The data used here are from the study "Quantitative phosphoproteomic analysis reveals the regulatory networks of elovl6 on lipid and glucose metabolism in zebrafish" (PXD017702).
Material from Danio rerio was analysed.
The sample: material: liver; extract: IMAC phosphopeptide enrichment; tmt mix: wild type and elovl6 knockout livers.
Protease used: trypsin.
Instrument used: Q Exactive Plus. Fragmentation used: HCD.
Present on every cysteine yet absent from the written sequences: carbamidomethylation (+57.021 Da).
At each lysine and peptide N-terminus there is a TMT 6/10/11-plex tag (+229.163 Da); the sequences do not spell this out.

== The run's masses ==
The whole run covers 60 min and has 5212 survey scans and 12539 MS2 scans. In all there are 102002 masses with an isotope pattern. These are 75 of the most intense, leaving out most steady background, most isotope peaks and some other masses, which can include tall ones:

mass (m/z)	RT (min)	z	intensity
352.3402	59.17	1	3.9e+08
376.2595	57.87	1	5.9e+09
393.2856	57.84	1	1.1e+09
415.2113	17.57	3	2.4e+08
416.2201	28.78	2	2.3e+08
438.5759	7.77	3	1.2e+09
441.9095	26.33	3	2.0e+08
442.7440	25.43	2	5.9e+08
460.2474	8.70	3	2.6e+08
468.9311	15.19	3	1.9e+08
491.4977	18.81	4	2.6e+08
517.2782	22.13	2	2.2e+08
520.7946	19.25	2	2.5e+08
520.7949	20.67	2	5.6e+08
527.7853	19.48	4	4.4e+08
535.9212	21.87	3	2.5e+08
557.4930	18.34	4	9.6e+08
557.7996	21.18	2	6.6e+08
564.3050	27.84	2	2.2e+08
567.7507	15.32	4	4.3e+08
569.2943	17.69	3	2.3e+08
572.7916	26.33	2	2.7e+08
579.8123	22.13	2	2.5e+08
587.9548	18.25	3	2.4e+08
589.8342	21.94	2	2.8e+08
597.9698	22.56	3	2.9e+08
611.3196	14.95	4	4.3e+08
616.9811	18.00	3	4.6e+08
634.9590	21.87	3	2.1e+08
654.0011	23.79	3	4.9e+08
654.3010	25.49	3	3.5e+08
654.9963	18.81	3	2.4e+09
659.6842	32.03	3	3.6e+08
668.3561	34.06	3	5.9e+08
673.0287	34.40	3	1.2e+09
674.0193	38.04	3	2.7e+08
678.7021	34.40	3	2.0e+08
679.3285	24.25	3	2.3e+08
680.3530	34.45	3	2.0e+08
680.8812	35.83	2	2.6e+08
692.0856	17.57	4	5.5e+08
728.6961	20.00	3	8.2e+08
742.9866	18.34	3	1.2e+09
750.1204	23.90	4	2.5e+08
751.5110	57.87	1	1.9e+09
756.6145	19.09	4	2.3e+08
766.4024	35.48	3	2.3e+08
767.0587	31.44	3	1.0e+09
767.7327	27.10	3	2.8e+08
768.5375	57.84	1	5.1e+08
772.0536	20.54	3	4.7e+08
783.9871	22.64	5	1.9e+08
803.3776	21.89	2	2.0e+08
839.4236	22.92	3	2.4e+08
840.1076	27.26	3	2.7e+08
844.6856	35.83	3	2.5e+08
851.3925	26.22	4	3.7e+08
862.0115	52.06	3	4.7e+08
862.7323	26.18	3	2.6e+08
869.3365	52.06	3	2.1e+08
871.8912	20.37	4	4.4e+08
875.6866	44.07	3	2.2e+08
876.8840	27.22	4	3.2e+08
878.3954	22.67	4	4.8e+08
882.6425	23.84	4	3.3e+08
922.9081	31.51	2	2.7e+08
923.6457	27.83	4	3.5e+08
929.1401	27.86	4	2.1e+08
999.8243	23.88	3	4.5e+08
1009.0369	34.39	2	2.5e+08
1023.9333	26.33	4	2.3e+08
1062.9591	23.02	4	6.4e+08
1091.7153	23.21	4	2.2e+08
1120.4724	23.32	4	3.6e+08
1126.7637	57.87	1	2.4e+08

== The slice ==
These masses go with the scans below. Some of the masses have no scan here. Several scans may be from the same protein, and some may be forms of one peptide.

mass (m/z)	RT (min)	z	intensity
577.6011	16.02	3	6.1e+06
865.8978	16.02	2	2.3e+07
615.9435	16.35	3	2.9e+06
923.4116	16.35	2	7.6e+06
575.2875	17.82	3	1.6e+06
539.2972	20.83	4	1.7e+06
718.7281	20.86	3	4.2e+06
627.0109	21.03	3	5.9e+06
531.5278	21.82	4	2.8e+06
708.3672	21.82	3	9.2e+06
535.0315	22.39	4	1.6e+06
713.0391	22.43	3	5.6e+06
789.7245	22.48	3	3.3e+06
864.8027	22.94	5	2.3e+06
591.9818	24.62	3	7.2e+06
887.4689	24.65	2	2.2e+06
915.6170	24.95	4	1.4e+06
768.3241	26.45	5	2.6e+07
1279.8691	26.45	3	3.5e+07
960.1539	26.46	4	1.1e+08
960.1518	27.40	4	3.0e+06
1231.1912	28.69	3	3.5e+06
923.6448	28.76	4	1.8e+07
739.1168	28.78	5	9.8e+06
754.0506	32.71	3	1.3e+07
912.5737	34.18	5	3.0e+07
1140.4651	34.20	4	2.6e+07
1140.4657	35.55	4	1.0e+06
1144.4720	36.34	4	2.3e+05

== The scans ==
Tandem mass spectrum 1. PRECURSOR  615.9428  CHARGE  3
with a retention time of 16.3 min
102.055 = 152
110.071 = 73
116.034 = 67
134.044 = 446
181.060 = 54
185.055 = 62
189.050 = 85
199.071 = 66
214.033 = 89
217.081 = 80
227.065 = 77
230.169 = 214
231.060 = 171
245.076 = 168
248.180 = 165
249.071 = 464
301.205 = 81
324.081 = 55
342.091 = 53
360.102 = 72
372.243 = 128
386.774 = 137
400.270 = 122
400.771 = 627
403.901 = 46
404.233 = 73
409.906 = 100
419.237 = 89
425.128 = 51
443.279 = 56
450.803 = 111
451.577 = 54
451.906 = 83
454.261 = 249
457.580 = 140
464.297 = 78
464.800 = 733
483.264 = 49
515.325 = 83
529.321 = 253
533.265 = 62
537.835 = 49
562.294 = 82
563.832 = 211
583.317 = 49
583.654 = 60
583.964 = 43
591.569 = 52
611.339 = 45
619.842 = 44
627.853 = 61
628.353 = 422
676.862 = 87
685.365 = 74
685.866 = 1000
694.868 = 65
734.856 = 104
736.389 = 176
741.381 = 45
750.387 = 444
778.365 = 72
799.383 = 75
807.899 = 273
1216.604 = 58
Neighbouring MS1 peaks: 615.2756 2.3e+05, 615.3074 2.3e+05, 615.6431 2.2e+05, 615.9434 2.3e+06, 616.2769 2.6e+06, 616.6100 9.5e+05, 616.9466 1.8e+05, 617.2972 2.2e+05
Putative peptide: AAAKQES[+79.9663]EDEDD
Match confidence: 0.99
Also possible: none found
Matched peaks: imm. E = 102.055, y1-H2O = 116.034, y1 = 134.044, int ED-CO = 217.081, int ED-H2O = 227.065, tag ion = 230.169, y2-H2O = 231.060, int ED = 245.076, y2 = 249.071, b1 = 301.205, y3-H2O = 360.102, b2 = 372.243, b4++ = 400.771, b3 = 443.279, b5++ = 464.800, b6++ = 529.321, b7-H3PO4++ = 563.832, b8-H3PO4++ = 628.353, b9-H3PO4++ = 685.866, b9++ = 734.856, b10-H3PO4++ = 750.387, b10++ = 799.383, b11-H3PO4++ = 807.899

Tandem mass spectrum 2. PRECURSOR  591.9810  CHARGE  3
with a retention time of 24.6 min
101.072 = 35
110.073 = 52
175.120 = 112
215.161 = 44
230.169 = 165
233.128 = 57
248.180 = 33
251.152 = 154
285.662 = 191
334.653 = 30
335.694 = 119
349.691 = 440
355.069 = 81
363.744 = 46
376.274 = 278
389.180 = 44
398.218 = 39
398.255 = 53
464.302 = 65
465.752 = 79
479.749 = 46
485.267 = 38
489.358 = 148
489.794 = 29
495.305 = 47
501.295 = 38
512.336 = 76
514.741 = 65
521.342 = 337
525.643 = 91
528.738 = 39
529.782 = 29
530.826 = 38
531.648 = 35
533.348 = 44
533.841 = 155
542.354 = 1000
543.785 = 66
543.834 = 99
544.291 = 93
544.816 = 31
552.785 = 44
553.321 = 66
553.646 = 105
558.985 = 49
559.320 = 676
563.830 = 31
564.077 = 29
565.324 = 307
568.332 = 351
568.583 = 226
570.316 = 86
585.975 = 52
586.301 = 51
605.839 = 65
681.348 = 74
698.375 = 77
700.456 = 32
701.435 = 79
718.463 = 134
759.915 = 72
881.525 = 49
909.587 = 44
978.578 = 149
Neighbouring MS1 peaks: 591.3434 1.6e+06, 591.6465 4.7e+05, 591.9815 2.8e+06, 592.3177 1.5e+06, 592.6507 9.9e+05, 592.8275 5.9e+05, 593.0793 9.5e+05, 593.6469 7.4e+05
Putative peptide: RDS[+79.9663]QPYQTLK
Match confidence: 0.99
Also possible: none found
Matched peaks: tag ion = 230.169, b2++ = 251.152, b3-H3PO4++ = 285.662, b3++ = 334.653, b4-H3PO4++ = 349.691, y1 = 376.274, int QPY = 389.180, b5-H3PO4++ = 398.218, b6-H3PO4++ = 479.749, y2 = 489.358, y6++ = 489.794, b2 = 501.295, b6++ = 528.738, y7-H2O++ = 544.816, parent-H3PO4+++ = 559.320, b3-H3PO4 = 570.316, parent-H2O+++ = 585.975, parent-NH3+++ = 586.301, b4-H3PO4 = 698.375, y4-H2O = 700.456, y4-NH3 = 701.435, y4 = 718.463, y5 = 881.525, y6 = 978.578

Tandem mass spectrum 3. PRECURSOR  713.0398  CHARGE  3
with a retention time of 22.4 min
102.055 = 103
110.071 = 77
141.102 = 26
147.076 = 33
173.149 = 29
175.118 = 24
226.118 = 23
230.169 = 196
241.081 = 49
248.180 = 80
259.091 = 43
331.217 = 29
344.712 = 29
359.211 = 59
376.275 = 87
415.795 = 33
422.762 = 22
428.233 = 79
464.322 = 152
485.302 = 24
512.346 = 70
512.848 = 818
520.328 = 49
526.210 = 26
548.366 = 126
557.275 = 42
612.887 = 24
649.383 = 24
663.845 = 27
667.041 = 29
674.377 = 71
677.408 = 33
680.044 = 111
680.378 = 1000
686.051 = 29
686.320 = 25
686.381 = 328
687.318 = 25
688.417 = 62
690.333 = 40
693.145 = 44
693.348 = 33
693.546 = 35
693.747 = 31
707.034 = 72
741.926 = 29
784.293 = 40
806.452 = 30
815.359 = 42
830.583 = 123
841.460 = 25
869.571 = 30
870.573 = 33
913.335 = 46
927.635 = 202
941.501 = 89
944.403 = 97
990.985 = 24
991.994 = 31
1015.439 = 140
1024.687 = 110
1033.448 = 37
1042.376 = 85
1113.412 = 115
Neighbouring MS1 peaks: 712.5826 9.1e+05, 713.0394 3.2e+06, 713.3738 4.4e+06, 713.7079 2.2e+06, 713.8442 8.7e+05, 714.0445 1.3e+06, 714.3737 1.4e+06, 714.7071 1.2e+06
Putative peptide: ES[+79.9663]EEEEAPPPKK
Match confidence: 0.99
Also possible: none found
Matched peaks: imm. E = 102.055, tag ion = 230.169, int EE-H2O = 241.081, int EE = 259.091, a1 = 331.217, b1 = 359.211, y1 = 376.275, y3++ = 415.795, b2-H3PO4 = 428.233, y4++ = 464.322, y5++ = 512.848, b2 = 526.210, y6++ = 548.366, b3-H3PO4 = 557.275, y7++ = 612.887, y8++ = 677.408, parent-H3PO4+++ = 680.378, b4-H3PO4 = 686.320, parent-H2O+++ = 707.034, y9++ = 741.926, b4 = 784.293, y10++ = 806.452, b5-H3PO4 = 815.359, y3 = 830.583, b5 = 913.335, y4 = 927.635, b6-H3PO4 = 944.403, b7-H3PO4 = 1015.439, y5 = 1024.687, b6 = 1042.376, b7 = 1113.412

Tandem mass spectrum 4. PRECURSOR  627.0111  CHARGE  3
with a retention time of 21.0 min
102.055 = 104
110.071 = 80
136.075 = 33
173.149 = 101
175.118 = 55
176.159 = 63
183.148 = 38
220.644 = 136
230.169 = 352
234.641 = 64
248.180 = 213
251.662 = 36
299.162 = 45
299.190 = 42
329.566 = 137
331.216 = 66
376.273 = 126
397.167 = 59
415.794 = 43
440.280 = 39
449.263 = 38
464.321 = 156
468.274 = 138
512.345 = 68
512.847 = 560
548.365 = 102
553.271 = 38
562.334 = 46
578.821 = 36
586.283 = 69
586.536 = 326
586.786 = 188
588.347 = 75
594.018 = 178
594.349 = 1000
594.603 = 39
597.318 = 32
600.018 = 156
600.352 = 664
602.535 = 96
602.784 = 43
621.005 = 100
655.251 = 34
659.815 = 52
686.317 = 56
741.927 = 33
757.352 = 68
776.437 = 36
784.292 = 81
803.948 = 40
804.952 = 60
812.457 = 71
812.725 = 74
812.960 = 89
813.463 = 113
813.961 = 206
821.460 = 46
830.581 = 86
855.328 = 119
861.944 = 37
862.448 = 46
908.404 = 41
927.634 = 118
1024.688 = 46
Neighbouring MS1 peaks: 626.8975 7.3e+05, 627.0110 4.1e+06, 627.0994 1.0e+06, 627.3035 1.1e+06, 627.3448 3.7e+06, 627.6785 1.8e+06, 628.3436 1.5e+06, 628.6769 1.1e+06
Putative peptide: S[+79.9663]EEEAPPPKK
Match confidence: 0.99
Also possible: none found
Matched peaks: imm. E = 102.055, tag ion = 230.169, y1 = 376.273, b1 = 397.167, y3++ = 415.794, y4++ = 464.321, y5++ = 512.847, y6++ = 548.365, parent-H3PO4+++ = 594.349, parent-H2O+++ = 621.005, b3 = 655.251, b4-H3PO4 = 686.317, y9++ = 741.927, b5-H3PO4 = 757.352, b4 = 784.292, y3 = 830.581, b5 = 855.328, y4 = 927.634, y5 = 1024.688

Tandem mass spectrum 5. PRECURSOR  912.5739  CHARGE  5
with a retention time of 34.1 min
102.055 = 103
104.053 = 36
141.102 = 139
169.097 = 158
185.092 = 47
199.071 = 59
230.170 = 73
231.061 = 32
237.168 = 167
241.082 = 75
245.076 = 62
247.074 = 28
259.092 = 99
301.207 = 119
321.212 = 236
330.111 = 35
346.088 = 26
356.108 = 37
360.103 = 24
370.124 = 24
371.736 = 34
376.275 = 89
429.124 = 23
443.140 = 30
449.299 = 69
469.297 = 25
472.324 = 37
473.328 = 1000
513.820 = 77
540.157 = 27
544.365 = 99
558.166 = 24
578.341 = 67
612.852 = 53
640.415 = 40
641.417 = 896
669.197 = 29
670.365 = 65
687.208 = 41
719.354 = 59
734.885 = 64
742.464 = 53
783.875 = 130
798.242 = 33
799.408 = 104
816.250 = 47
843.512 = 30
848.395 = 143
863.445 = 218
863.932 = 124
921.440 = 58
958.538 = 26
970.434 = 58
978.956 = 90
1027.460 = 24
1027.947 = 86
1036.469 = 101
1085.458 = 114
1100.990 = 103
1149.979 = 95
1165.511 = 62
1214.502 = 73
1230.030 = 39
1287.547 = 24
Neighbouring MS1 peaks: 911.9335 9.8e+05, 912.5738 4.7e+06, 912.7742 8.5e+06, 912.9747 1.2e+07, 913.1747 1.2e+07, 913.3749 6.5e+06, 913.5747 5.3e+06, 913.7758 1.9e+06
Putative peptide: APAAKEES[+79.9663]DEEEDDDEEEDDS[+79.9663]EEEEMDTTPAPK
Match confidence: 0.99
Also possible: none found
Matched peaks: imm. E = 102.055, imm. M = 104.053, int PA-CO = 141.102, int PA = 169.097, tag ion = 230.170, int DD = 231.061, y2++ = 237.168, int EE-H2O = 241.082, int DE = 245.076, int MD = 247.074, int EE = 259.092, b1 = 301.207, y4++ = 321.212, int DDD = 346.088, int EDD = 360.103, y5++ = 371.736, y1 = 376.275, b5++ = 449.299, b3 = 469.297, y2 = 473.328, b6++ = 513.820, y3 = 544.365, b7++ = 578.341, b8-H3PO4++ = 612.852, y4 = 641.417, b9-H3PO4++ = 670.365, b9++ = 719.354, b10-H3PO4++ = 734.885, y5 = 742.464, b10++ = 783.875, b11-H3PO4++ = 799.408, y6 = 843.512, b11++ = 848.395, b12-H3PO4++ = 863.932, b13-H3PO4++ = 921.440, y7 = 958.538, b13++ = 970.434, b14-H3PO4++ = 978.956, b14++ = 1027.947, b15-H3PO4++ = 1036.469, b15++ = 1085.458, b16-H3PO4++ = 1100.990, b16++ = 1149.979, b17-H3PO4++ = 1165.511, b17++ = 1214.502, b18-H3PO4++ = 1230.030, b19-H3PO4++ = 1287.547

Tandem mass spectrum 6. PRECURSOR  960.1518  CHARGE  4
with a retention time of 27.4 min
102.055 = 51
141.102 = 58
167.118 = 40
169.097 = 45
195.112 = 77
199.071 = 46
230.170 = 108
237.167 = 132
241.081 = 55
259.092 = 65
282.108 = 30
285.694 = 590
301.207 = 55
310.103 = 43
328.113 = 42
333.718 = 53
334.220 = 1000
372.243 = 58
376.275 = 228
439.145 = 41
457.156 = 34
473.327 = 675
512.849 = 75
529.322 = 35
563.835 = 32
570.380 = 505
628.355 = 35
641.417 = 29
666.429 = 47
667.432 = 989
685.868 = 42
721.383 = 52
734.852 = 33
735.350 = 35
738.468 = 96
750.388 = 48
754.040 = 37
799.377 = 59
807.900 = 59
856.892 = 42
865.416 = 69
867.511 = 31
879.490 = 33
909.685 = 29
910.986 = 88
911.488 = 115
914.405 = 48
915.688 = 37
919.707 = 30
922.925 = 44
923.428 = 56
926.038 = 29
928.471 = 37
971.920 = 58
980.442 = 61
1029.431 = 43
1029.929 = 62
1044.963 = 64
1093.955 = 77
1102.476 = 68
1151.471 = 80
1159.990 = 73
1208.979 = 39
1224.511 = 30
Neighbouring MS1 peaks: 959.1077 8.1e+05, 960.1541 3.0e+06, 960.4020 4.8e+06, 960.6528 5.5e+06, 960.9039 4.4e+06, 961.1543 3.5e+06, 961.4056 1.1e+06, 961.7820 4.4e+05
Relative to scan 1, the neutral mass is about 1991.77 Da heavier. The peaks in common include that scan's b1, b2, b6++, b9++ and b10++.
Putative peptide: AAAKQES[+79.9663]EDEDDDDEDDES[+79.9663]EEEAPPPK
Match confidence: 0.99
Also possible: none found
Matched peaks: imm. E = 102.055, int AP-CO = 141.102, int PP-CO = 167.118, int AP = 169.097, int PP = 195.112, tag ion = 230.170, y2++ = 237.167, int EE-H2O = 241.081, int EE = 259.092, y3++ = 285.694, b1 = 301.207, y4++ = 334.220, b2 = 372.243, y1 = 376.275, y2 = 473.327, b6++ = 529.322, b7-H3PO4++ = 563.835, y3 = 570.380, b8-H3PO4++ = 628.355, y4 = 667.432, b9-H3PO4++ = 685.868, b9++ = 734.852, b9++ M+1 = 735.350, y5 = 738.468, b10-H3PO4++ = 750.388, b10++ = 799.377, b11-H3PO4++ = 807.900, b11++ = 856.892, b12-H3PO4++ = 865.416, y6 = 867.511, b12++ = 914.405, b13-H3PO4++ = 922.925, b13-H3PO4++ M+1 = 923.428, b13++ = 971.920, b14-H3PO4++ = 980.442, b14++ = 1029.431, b14++ M+1 = 1029.929, b15-H3PO4++ = 1044.963, b15++ = 1093.955, b16-H3PO4++ = 1102.476, b16++ = 1151.471, b17-H3PO4++ = 1159.990, b17++ = 1208.979, b18-H3PO4++ = 1224.511

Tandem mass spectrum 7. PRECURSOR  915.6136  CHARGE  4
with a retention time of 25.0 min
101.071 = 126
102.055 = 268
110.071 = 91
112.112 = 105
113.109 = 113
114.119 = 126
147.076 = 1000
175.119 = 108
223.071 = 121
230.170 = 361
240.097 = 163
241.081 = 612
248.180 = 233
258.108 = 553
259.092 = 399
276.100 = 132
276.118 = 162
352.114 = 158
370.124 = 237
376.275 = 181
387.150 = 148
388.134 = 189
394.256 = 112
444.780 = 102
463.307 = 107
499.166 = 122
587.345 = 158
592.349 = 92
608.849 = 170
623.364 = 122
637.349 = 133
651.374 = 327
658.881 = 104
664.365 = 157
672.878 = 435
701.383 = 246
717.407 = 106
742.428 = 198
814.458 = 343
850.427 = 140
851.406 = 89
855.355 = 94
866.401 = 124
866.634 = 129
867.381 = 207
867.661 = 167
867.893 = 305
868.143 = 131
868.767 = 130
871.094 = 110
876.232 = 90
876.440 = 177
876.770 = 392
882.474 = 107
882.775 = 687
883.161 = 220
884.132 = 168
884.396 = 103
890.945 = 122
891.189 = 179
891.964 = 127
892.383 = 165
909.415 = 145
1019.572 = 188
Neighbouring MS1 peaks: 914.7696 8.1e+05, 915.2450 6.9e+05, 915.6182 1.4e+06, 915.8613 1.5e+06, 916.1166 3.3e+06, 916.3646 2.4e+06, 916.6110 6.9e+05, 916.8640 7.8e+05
Putative peptide: not identified

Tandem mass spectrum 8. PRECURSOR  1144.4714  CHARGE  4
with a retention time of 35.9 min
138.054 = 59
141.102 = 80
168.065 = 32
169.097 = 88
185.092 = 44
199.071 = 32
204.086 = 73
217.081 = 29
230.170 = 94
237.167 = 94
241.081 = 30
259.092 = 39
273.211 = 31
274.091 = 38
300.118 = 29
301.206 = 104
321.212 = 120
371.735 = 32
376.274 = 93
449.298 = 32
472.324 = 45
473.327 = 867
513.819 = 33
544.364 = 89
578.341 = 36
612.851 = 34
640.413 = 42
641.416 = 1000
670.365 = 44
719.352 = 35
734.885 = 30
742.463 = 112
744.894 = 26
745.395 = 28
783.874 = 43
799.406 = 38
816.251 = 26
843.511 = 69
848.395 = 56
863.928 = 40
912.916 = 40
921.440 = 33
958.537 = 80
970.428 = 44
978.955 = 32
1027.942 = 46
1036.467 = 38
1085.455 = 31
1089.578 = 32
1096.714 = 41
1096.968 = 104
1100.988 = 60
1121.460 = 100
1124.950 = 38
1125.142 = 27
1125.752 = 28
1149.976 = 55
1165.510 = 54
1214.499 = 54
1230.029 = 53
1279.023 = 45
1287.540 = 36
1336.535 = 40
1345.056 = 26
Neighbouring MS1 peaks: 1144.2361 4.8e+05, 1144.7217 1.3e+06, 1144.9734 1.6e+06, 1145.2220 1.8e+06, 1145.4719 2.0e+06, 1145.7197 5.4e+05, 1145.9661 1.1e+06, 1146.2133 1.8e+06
Compared with scan 5, the neutral mass is about 16.02 Da heavier. Shared peaks include that scan's y2++, y3, y4, y4++, y5, y5++, y6 and y7.
Putative peptide: APAAKEES[+79.9663]DEEEDDDEEEDDS[+79.9663]EEEEM[+15.9949]DTTPAPK
Match confidence: 0.90
Also possible: none found
Matched peaks: int PA-CO = 141.102, int PA = 169.097, int DT-H2O = 199.071, int DT = 217.081, tag ion = 230.170, y2++ = 237.167, int EE-H2O = 241.081, int EE = 259.092, a1 = 273.211, b1 = 301.206, y4++ = 321.212, y5++ = 371.735, y1 = 376.274, b5++ = 449.298, y2 = 473.327, b6++ = 513.819, y3 = 544.364, b7++ = 578.341, b8-H3PO4++ = 612.851, y4 = 641.416, b9-H3PO4++ = 670.365, b9++ = 719.352, b10-H3PO4++ = 734.885, y5 = 742.463, b10++ = 783.874, b11-H3PO4++ = 799.406, y6 = 843.511, b11++ = 848.395, b12-H3PO4++ = 863.928, b12++ = 912.916, b13-H3PO4++ = 921.440, y7 = 958.537, b13++ = 970.428, b14-H3PO4++ = 978.955, b14++ = 1027.942, b15-H3PO4++ = 1036.467, b15++ = 1085.455, b16-H3PO4++ = 1100.988, b16++ = 1149.976, b17-H3PO4++ = 1165.510, b17++ = 1214.499, b18-H3PO4++ = 1230.029, b18++ = 1279.023, b19-H3PO4++ = 1287.540, b19++ = 1336.535, b20-H3PO4++ = 1345.056

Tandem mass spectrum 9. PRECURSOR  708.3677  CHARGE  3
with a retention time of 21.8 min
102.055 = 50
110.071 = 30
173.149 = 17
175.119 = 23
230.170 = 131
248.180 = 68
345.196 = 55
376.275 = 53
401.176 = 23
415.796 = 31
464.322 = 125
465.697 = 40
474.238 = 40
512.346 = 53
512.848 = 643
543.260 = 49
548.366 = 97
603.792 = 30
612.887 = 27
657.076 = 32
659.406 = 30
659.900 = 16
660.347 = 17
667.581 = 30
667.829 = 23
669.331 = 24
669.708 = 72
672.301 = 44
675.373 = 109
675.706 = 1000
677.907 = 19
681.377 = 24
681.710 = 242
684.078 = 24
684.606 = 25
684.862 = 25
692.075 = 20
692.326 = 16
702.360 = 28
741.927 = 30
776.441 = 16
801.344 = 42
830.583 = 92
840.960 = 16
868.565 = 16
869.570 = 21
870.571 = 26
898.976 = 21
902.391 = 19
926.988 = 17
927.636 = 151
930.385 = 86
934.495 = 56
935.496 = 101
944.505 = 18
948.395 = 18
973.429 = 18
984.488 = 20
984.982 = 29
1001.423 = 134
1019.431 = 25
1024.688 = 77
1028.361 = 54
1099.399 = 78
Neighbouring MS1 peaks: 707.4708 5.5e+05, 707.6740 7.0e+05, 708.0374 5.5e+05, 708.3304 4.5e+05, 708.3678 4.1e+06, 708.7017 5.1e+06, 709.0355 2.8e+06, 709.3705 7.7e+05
Compared with scan 4, this peptide measures about 244.07 Da heavier. The peaks in common include that scan's y3, y3++, y4, y4++, y5, y5++, y6++ and y9++. Shifted by that mass: scan 4's b4 to 1028.361 (b6 here), b5 to 1099.399 (b7 here).
Putative peptide: DES[+79.9663]EEEAPPPKK
Match confidence: 0.99
Also possible: none found
Matched peaks: imm. E = 102.055, tag ion = 230.170, b1 = 345.196, y1 = 376.275, y3++ = 415.796, y4++ = 464.322, b2 = 474.238, y5++ = 512.848, b3-H3PO4 = 543.260, y6++ = 548.366, y7++ = 612.887, b4-H3PO4 = 672.301, parent-H3PO4+++ = 675.706, parent-H2O+++ = 702.360, y9++ = 741.927, y10-H3PO4++ = 776.441, b5-H3PO4 = 801.344, y3 = 830.583, y11-H3PO4++ = 840.960, y4 = 927.636, b6-H3PO4 = 930.385, b7-H3PO4 = 1001.423, y5 = 1024.688, b6 = 1028.361, b7 = 1099.399

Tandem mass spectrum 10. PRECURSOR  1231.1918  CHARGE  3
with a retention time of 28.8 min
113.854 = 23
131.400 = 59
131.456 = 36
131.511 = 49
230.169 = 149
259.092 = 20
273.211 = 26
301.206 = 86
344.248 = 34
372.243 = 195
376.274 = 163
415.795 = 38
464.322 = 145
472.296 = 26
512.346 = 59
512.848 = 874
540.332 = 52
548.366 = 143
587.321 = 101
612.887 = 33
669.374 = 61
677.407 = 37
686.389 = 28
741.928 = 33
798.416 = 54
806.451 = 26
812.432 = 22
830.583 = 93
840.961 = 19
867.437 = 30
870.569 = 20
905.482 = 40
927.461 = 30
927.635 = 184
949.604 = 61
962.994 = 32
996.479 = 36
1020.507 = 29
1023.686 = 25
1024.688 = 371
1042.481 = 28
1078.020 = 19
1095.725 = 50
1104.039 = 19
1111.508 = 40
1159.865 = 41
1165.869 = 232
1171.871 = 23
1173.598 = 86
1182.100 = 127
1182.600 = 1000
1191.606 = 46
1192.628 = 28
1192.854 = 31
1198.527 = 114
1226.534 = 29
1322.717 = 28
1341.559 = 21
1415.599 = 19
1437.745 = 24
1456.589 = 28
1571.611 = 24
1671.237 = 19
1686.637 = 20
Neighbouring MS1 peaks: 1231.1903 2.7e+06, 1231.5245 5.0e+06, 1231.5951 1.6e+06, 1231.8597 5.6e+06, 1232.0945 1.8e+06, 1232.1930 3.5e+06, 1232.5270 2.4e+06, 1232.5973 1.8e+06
Relative to scan 3, the neutral mass is about 1554.46 Da heavier. Shared peaks include that scan's y4++, y5, y5++, y6++, y7++, y8++, y9++ and y10++.
Putative peptide: AAPAEES[+79.9663]EDDDDDDES[+79.9663]EEEEAPPPKK
Match confidence: 0.99
Also possible: none found
Matched peaks: tag ion = 230.169, int EE = 259.092, a1 = 273.211, b1 = 301.206, a2 = 344.248, b2 = 372.243, y1 = 376.274, y3++ = 415.795, y4++ = 464.322, y5++ = 512.848, b4 = 540.332, y6++ = 548.366, y7++ = 612.887, b5 = 669.374, y8++ = 677.407, y9++ = 741.928, b6 = 798.416, y10++ = 806.451, y3 = 830.583, y11-H3PO4++ = 840.961, b7-H3PO4 = 867.437, y12-H3PO4++ = 905.482, y4 = 927.635, y13-H3PO4++ = 962.994, b8-H3PO4 = 996.479, y14-H3PO4++ = 1020.507, y5 = 1024.688, y15-H3PO4++ = 1078.020, y6 = 1095.725, b9-H3PO4 = 1111.508, parent-H3PO4+++ = 1198.527, b10-H3PO4 = 1226.534, b11-H3PO4 = 1341.559, b12-H3PO4 = 1456.589, b13-H3PO4 = 1571.611, b14-H3PO4 = 1686.637

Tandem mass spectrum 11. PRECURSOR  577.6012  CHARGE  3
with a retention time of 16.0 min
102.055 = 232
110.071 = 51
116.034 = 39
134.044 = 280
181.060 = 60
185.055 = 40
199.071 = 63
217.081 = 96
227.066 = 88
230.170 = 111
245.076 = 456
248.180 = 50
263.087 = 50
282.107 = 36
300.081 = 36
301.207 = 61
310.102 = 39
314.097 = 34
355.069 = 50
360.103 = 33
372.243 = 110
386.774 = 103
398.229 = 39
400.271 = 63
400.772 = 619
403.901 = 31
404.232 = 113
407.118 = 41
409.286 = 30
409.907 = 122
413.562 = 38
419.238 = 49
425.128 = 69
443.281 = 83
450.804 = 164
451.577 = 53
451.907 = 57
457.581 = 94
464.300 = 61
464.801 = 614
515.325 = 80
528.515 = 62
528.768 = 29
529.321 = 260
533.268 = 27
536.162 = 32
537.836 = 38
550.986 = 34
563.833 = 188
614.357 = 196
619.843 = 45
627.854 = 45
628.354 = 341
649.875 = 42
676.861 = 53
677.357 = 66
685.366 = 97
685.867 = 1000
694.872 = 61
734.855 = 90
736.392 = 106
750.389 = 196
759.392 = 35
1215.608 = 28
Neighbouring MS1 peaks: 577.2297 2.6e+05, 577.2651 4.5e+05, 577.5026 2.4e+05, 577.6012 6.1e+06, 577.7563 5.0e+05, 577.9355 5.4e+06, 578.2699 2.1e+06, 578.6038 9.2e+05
Compared with scan 1, this peptide measures about 115.02 Da lighter. The peaks in common include that scan's b1, b2, b3, b4++, b5++, b6++, b9++ and y1.
Putative peptide: AAAKQES[+79.9663]EDED
Match confidence: 0.99
Also possible: none found
Matched peaks: imm. E = 102.055, y1-H2O = 116.034, y1 = 134.044, tag ion = 230.170, y2-H2O = 245.076, y2 = 263.087, b1 = 301.207, y3-H2O = 360.103, b2 = 372.243, b4++ = 400.772, b3 = 443.281, b5++ = 464.801, b6++ = 529.321, b7-H3PO4++ = 563.833, b8-H3PO4++ = 628.354, b9-H3PO4++ = 685.867, b9++ = 734.855, b10-H3PO4++ = 750.389

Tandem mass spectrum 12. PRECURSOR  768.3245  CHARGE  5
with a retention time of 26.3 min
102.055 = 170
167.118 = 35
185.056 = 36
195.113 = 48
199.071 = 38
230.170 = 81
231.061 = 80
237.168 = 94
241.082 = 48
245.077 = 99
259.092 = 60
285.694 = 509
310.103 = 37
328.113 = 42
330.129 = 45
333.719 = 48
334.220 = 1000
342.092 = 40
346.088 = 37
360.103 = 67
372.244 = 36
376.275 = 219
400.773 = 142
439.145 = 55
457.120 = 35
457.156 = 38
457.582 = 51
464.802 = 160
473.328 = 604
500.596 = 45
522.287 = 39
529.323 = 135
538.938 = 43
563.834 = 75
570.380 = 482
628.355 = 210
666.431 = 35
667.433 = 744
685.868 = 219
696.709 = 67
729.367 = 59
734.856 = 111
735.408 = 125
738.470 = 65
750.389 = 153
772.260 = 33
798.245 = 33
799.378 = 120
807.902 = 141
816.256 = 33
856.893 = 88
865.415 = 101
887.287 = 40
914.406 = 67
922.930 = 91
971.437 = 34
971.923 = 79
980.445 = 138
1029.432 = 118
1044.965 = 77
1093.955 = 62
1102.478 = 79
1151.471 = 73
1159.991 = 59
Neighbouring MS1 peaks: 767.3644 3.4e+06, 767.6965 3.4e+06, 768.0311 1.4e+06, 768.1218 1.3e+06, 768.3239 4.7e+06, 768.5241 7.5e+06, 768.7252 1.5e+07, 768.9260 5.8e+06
Same neutral mass as scan 6, at another charge. The peaks in common include scan 6's y1, y2, y2++, y3, y3++, y4, y4++ and y5.
Putative peptide: AAAKQES[+79.9663]EDEDDDDEDDES[+79.9663]EEEAPPPK
Match confidence: 0.99
Also possible: none found
Matched peaks: imm. E = 102.055, int PP-CO = 167.118, int PP = 195.113, tag ion = 230.170, int DD = 231.061, y2++ = 237.168, int EE-H2O = 241.082, int ED = 245.077, int EE = 259.092, y3++ = 285.694, int EEA = 330.129, y4++ = 334.220, int DED-H2O = 342.092, int DDD = 346.088, int DED = 360.103, b2 = 372.244, y1 = 376.275, b4++ = 400.773, b5++ = 464.802, y2 = 473.328, b6++ = 529.323, b7-H3PO4++ = 563.834, y3 = 570.380, b8-H3PO4++ = 628.355, y4 = 667.433, b9-H3PO4++ = 685.868, b9++ = 734.856, y5 = 738.470, b10-H3PO4++ = 750.389, b10++ = 799.378, b11-H3PO4++ = 807.902, b11++ = 856.893, b12-H3PO4++ = 865.415, b12++ = 914.406, b13-H3PO4++ = 922.930, b13++ = 971.923, b14-H3PO4++ = 980.445, b14++ = 1029.432, b15-H3PO4++ = 1044.965, b15++ = 1093.955, b16-H3PO4++ = 1102.478, b16++ = 1151.471, b17-H3PO4++ = 1159.991

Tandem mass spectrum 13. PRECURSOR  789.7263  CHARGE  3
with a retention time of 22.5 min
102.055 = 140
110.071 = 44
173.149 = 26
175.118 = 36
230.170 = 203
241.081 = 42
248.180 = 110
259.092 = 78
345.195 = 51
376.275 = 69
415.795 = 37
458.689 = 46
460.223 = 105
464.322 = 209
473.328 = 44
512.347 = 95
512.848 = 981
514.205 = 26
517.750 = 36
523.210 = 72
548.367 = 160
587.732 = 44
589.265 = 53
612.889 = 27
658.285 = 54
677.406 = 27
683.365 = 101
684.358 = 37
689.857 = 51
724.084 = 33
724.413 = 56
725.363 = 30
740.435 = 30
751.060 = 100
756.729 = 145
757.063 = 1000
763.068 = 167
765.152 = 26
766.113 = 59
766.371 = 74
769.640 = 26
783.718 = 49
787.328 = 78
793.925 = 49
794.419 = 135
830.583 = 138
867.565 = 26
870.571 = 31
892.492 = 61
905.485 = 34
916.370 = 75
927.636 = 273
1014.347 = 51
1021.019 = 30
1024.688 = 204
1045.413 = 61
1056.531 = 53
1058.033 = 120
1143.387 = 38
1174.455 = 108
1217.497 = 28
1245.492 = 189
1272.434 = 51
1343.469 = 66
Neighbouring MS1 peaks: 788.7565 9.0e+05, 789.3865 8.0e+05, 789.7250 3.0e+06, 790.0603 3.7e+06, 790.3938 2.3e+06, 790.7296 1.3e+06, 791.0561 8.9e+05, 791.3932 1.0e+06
Relative to scan 3, this peptide measures about 230.06 Da heavier. The peaks in common include that scan's y3++, y4, y4++, y5, y5++, y6++, y7++ and y8++. Shifted by that mass: that scan's b1 to 589.265 (b3 here), b4 to 1014.347 (b6 here), b5 to 1143.387 (b7 here), b6 to 1272.434 (b8 here), b7 to 1343.469 (b9 here).
Putative peptide: DDES[+79.9663]EEEEAPPPKK
Match confidence: 0.99
Also possible: none found
Matched peaks: imm. E = 102.055, tag ion = 230.170, int EE-H2O = 241.081, int EE = 259.092, b1 = 345.195, y1 = 376.275, y3++ = 415.795, b2 = 460.223, y4++ = 464.322, y5++ = 512.848, y6++ = 548.367, b3 = 589.265, y7++ = 612.889, b4-H3PO4 = 658.285, y8++ = 677.406, parent-H3PO4+++ = 757.063, parent-H2O+++ = 783.718, b5-H3PO4 = 787.328, y3 = 830.583, y12-H3PO4++ = 905.485, b6-H3PO4 = 916.370, y4 = 927.636, b6 = 1014.347, y5 = 1024.688, b7-H3PO4 = 1045.413, b7 = 1143.387, b8-H3PO4 = 1174.455, b9-H3PO4 = 1245.492, b8 = 1272.434, b9 = 1343.469

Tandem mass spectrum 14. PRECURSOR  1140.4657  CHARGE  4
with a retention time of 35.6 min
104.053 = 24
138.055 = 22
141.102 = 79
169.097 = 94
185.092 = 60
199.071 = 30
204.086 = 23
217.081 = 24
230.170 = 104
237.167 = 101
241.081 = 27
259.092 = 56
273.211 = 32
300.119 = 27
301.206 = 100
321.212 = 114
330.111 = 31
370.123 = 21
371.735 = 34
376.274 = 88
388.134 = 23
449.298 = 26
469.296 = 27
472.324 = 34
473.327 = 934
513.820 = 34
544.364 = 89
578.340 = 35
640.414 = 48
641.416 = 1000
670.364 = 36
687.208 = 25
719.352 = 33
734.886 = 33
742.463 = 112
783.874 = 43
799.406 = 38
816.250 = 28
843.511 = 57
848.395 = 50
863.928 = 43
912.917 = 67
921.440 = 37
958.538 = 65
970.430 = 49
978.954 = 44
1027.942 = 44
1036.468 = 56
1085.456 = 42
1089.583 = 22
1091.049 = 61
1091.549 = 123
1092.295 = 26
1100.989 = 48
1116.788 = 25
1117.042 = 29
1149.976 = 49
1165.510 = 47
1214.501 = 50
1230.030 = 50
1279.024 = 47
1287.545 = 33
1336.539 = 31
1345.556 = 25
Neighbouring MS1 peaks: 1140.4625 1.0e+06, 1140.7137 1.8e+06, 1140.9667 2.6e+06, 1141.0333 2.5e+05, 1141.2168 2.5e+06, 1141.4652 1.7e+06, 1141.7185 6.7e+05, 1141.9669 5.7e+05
The same neutral mass as scan 5, at another charge. The peaks in common include scan 5's y2++, y3, y4, y4++, y5, y5++, y6 and y7.
Putative peptide: APAAKEES[+79.9663]DEEEDDDEEEDDS[+79.9663]EEEEMDTTPAPK
Match confidence: 0.99
Also possible: none found
Matched peaks: imm. M = 104.053, int PA-CO = 141.102, int PA = 169.097, int DT-H2O = 199.071, int DT = 217.081, tag ion = 230.170, y2++ = 237.167, int EE-H2O = 241.081, int EE = 259.092, a1 = 273.211, b1 = 301.206, y4++ = 321.212, int EEE-H2O = 370.123, y5++ = 371.735, y1 = 376.274, int EEE = 388.134, b5++ = 449.298, b3 = 469.296, y2 = 473.327, b6++ = 513.820, y3 = 544.364, b7++ = 578.340, y4 = 641.416, b9-H3PO4++ = 670.364, b9++ = 719.352, b10-H3PO4++ = 734.886, y5 = 742.463, b10++ = 783.874, b11-H3PO4++ = 799.406, y6 = 843.511, b11++ = 848.395, b12-H3PO4++ = 863.928, b12++ = 912.917, b13-H3PO4++ = 921.440, y7 = 958.538, b13++ = 970.430, b14-H3PO4++ = 978.954, b14++ = 1027.942, b15-H3PO4++ = 1036.468, b15++ = 1085.456, y8 = 1089.583, b16-H3PO4++ = 1100.989, b16++ = 1149.976, b17-H3PO4++ = 1165.510, b17++ = 1214.501, b18-H3PO4++ = 1230.030, b18++ = 1279.024, b19-H3PO4++ = 1287.545, b19++ = 1336.539

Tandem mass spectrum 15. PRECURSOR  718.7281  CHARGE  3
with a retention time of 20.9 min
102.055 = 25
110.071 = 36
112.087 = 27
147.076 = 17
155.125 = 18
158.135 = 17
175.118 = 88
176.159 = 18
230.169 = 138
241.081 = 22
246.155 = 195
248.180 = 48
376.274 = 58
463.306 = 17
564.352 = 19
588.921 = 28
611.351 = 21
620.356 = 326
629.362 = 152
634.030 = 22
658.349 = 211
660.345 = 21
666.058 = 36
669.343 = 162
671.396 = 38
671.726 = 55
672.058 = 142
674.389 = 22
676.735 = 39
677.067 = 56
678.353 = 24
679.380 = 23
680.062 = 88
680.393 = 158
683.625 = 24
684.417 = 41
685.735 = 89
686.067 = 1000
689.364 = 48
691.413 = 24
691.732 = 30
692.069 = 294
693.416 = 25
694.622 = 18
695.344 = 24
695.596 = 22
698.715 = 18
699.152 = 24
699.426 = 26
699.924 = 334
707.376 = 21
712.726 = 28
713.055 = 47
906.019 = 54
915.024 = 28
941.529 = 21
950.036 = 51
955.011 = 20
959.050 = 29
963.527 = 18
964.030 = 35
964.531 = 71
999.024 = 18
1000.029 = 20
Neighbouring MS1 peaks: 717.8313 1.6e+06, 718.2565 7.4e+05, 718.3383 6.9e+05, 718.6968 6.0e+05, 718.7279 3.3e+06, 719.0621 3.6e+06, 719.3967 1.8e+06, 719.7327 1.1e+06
Putative peptide: TQTELRKT[+79.9663]PVSEAR
Match confidence: 0.90
Also possible: none found
Matched peaks: imm. E = 102.055, imm. R-NH3 = 112.087, y1 = 175.118, tag ion = 230.169, y2 = 246.155, y6 = 658.349, y10-H3PO4++ = 684.417, parent-H3PO4+++ = 686.067, b4 = 689.364, b8-H3PO4++ = 699.924, parent-H2O+++ = 712.726, parent-NH3+++ = 713.055, b12-H3PO4++ = 906.019, b6-NH3 = 941.529, b12++ = 955.011

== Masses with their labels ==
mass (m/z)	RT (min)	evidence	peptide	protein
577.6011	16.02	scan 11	AAAKQES[+79.9663]EDED	ncl
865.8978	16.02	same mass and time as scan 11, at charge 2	AAAKQES[+79.9663]EDED	ncl
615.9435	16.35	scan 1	AAAKQES[+79.9663]EDEDD	ncl
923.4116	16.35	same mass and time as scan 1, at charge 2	AAAKQES[+79.9663]EDEDD	ncl
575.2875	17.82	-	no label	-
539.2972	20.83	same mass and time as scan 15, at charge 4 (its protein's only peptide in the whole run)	TQTELRKT[+79.9663]PVSEAR	smg7 (rests on one peptide)
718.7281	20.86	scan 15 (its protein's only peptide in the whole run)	TQTELRKT[+79.9663]PVSEAR	smg7 (rests on one peptide)
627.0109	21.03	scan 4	S[+79.9663]EEEAPPPKK	ncl
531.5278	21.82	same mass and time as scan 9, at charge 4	DES[+79.9663]EEEAPPPKK	ncl
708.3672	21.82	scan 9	DES[+79.9663]EEEAPPPKK	ncl
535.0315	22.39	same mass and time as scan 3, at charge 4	ES[+79.9663]EEEEAPPPKK	ncl
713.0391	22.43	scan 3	ES[+79.9663]EEEEAPPPKK	ncl
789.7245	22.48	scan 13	DDES[+79.9663]EEEEAPPPKK	ncl
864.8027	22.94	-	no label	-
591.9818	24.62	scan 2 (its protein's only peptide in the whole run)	RDS[+79.9663]QPYQTLK	waca (rests on one peptide)
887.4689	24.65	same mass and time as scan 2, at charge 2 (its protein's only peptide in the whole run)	RDS[+79.9663]QPYQTLK	waca (rests on one peptide)
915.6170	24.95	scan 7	no label	-
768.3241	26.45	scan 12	AAAKQES[+79.9663]EDEDDDDEDDES[+79.9663]EEEAPPPK	ncl
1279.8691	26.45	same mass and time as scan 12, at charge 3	AAAKQES[+79.9663]EDEDDDDEDDES[+79.9663]EEEAPPPK	ncl
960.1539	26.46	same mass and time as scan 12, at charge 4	AAAKQES[+79.9663]EDEDDDDEDDES[+79.9663]EEEAPPPK	ncl
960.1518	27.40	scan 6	AAAKQES[+79.9663]EDEDDDDEDDES[+79.9663]EEEAPPPK	ncl
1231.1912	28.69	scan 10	AAPAEES[+79.9663]EDDDDDDES[+79.9663]EEEEAPPPKK	ncl
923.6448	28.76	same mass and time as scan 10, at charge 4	AAPAEES[+79.9663]EDDDDDDES[+79.9663]EEEEAPPPKK	ncl
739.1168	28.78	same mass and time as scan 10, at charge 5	AAPAEES[+79.9663]EDDDDDDES[+79.9663]EEEEAPPPKK	ncl
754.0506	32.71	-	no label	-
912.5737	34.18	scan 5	APAAKEES[+79.9663]DEEEDDDEEEDDS[+79.9663]EEEEMDTTPAPK	ncl
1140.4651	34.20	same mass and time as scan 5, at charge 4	APAAKEES[+79.9663]DEEEDDDEEEDDS[+79.9663]EEEEMDTTPAPK	ncl
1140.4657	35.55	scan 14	APAAKEES[+79.9663]DEEEDDDEEEDDS[+79.9663]EEEEMDTTPAPK	ncl
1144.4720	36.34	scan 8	APAAKEES[+79.9663]DEEEDDDEEEDDS[+79.9663]EEEEM[+15.9949]DTTPAPK	ncl

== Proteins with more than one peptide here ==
- Scans 1, 3, 4, 5, 6, 8, 9, 10, 11, 12, 13 and 14: 9 peptides of Nucleolin (ncl, B8JLQ3). These scans cover residues 64-91, 156-181 and 192-224 of its 704 residues.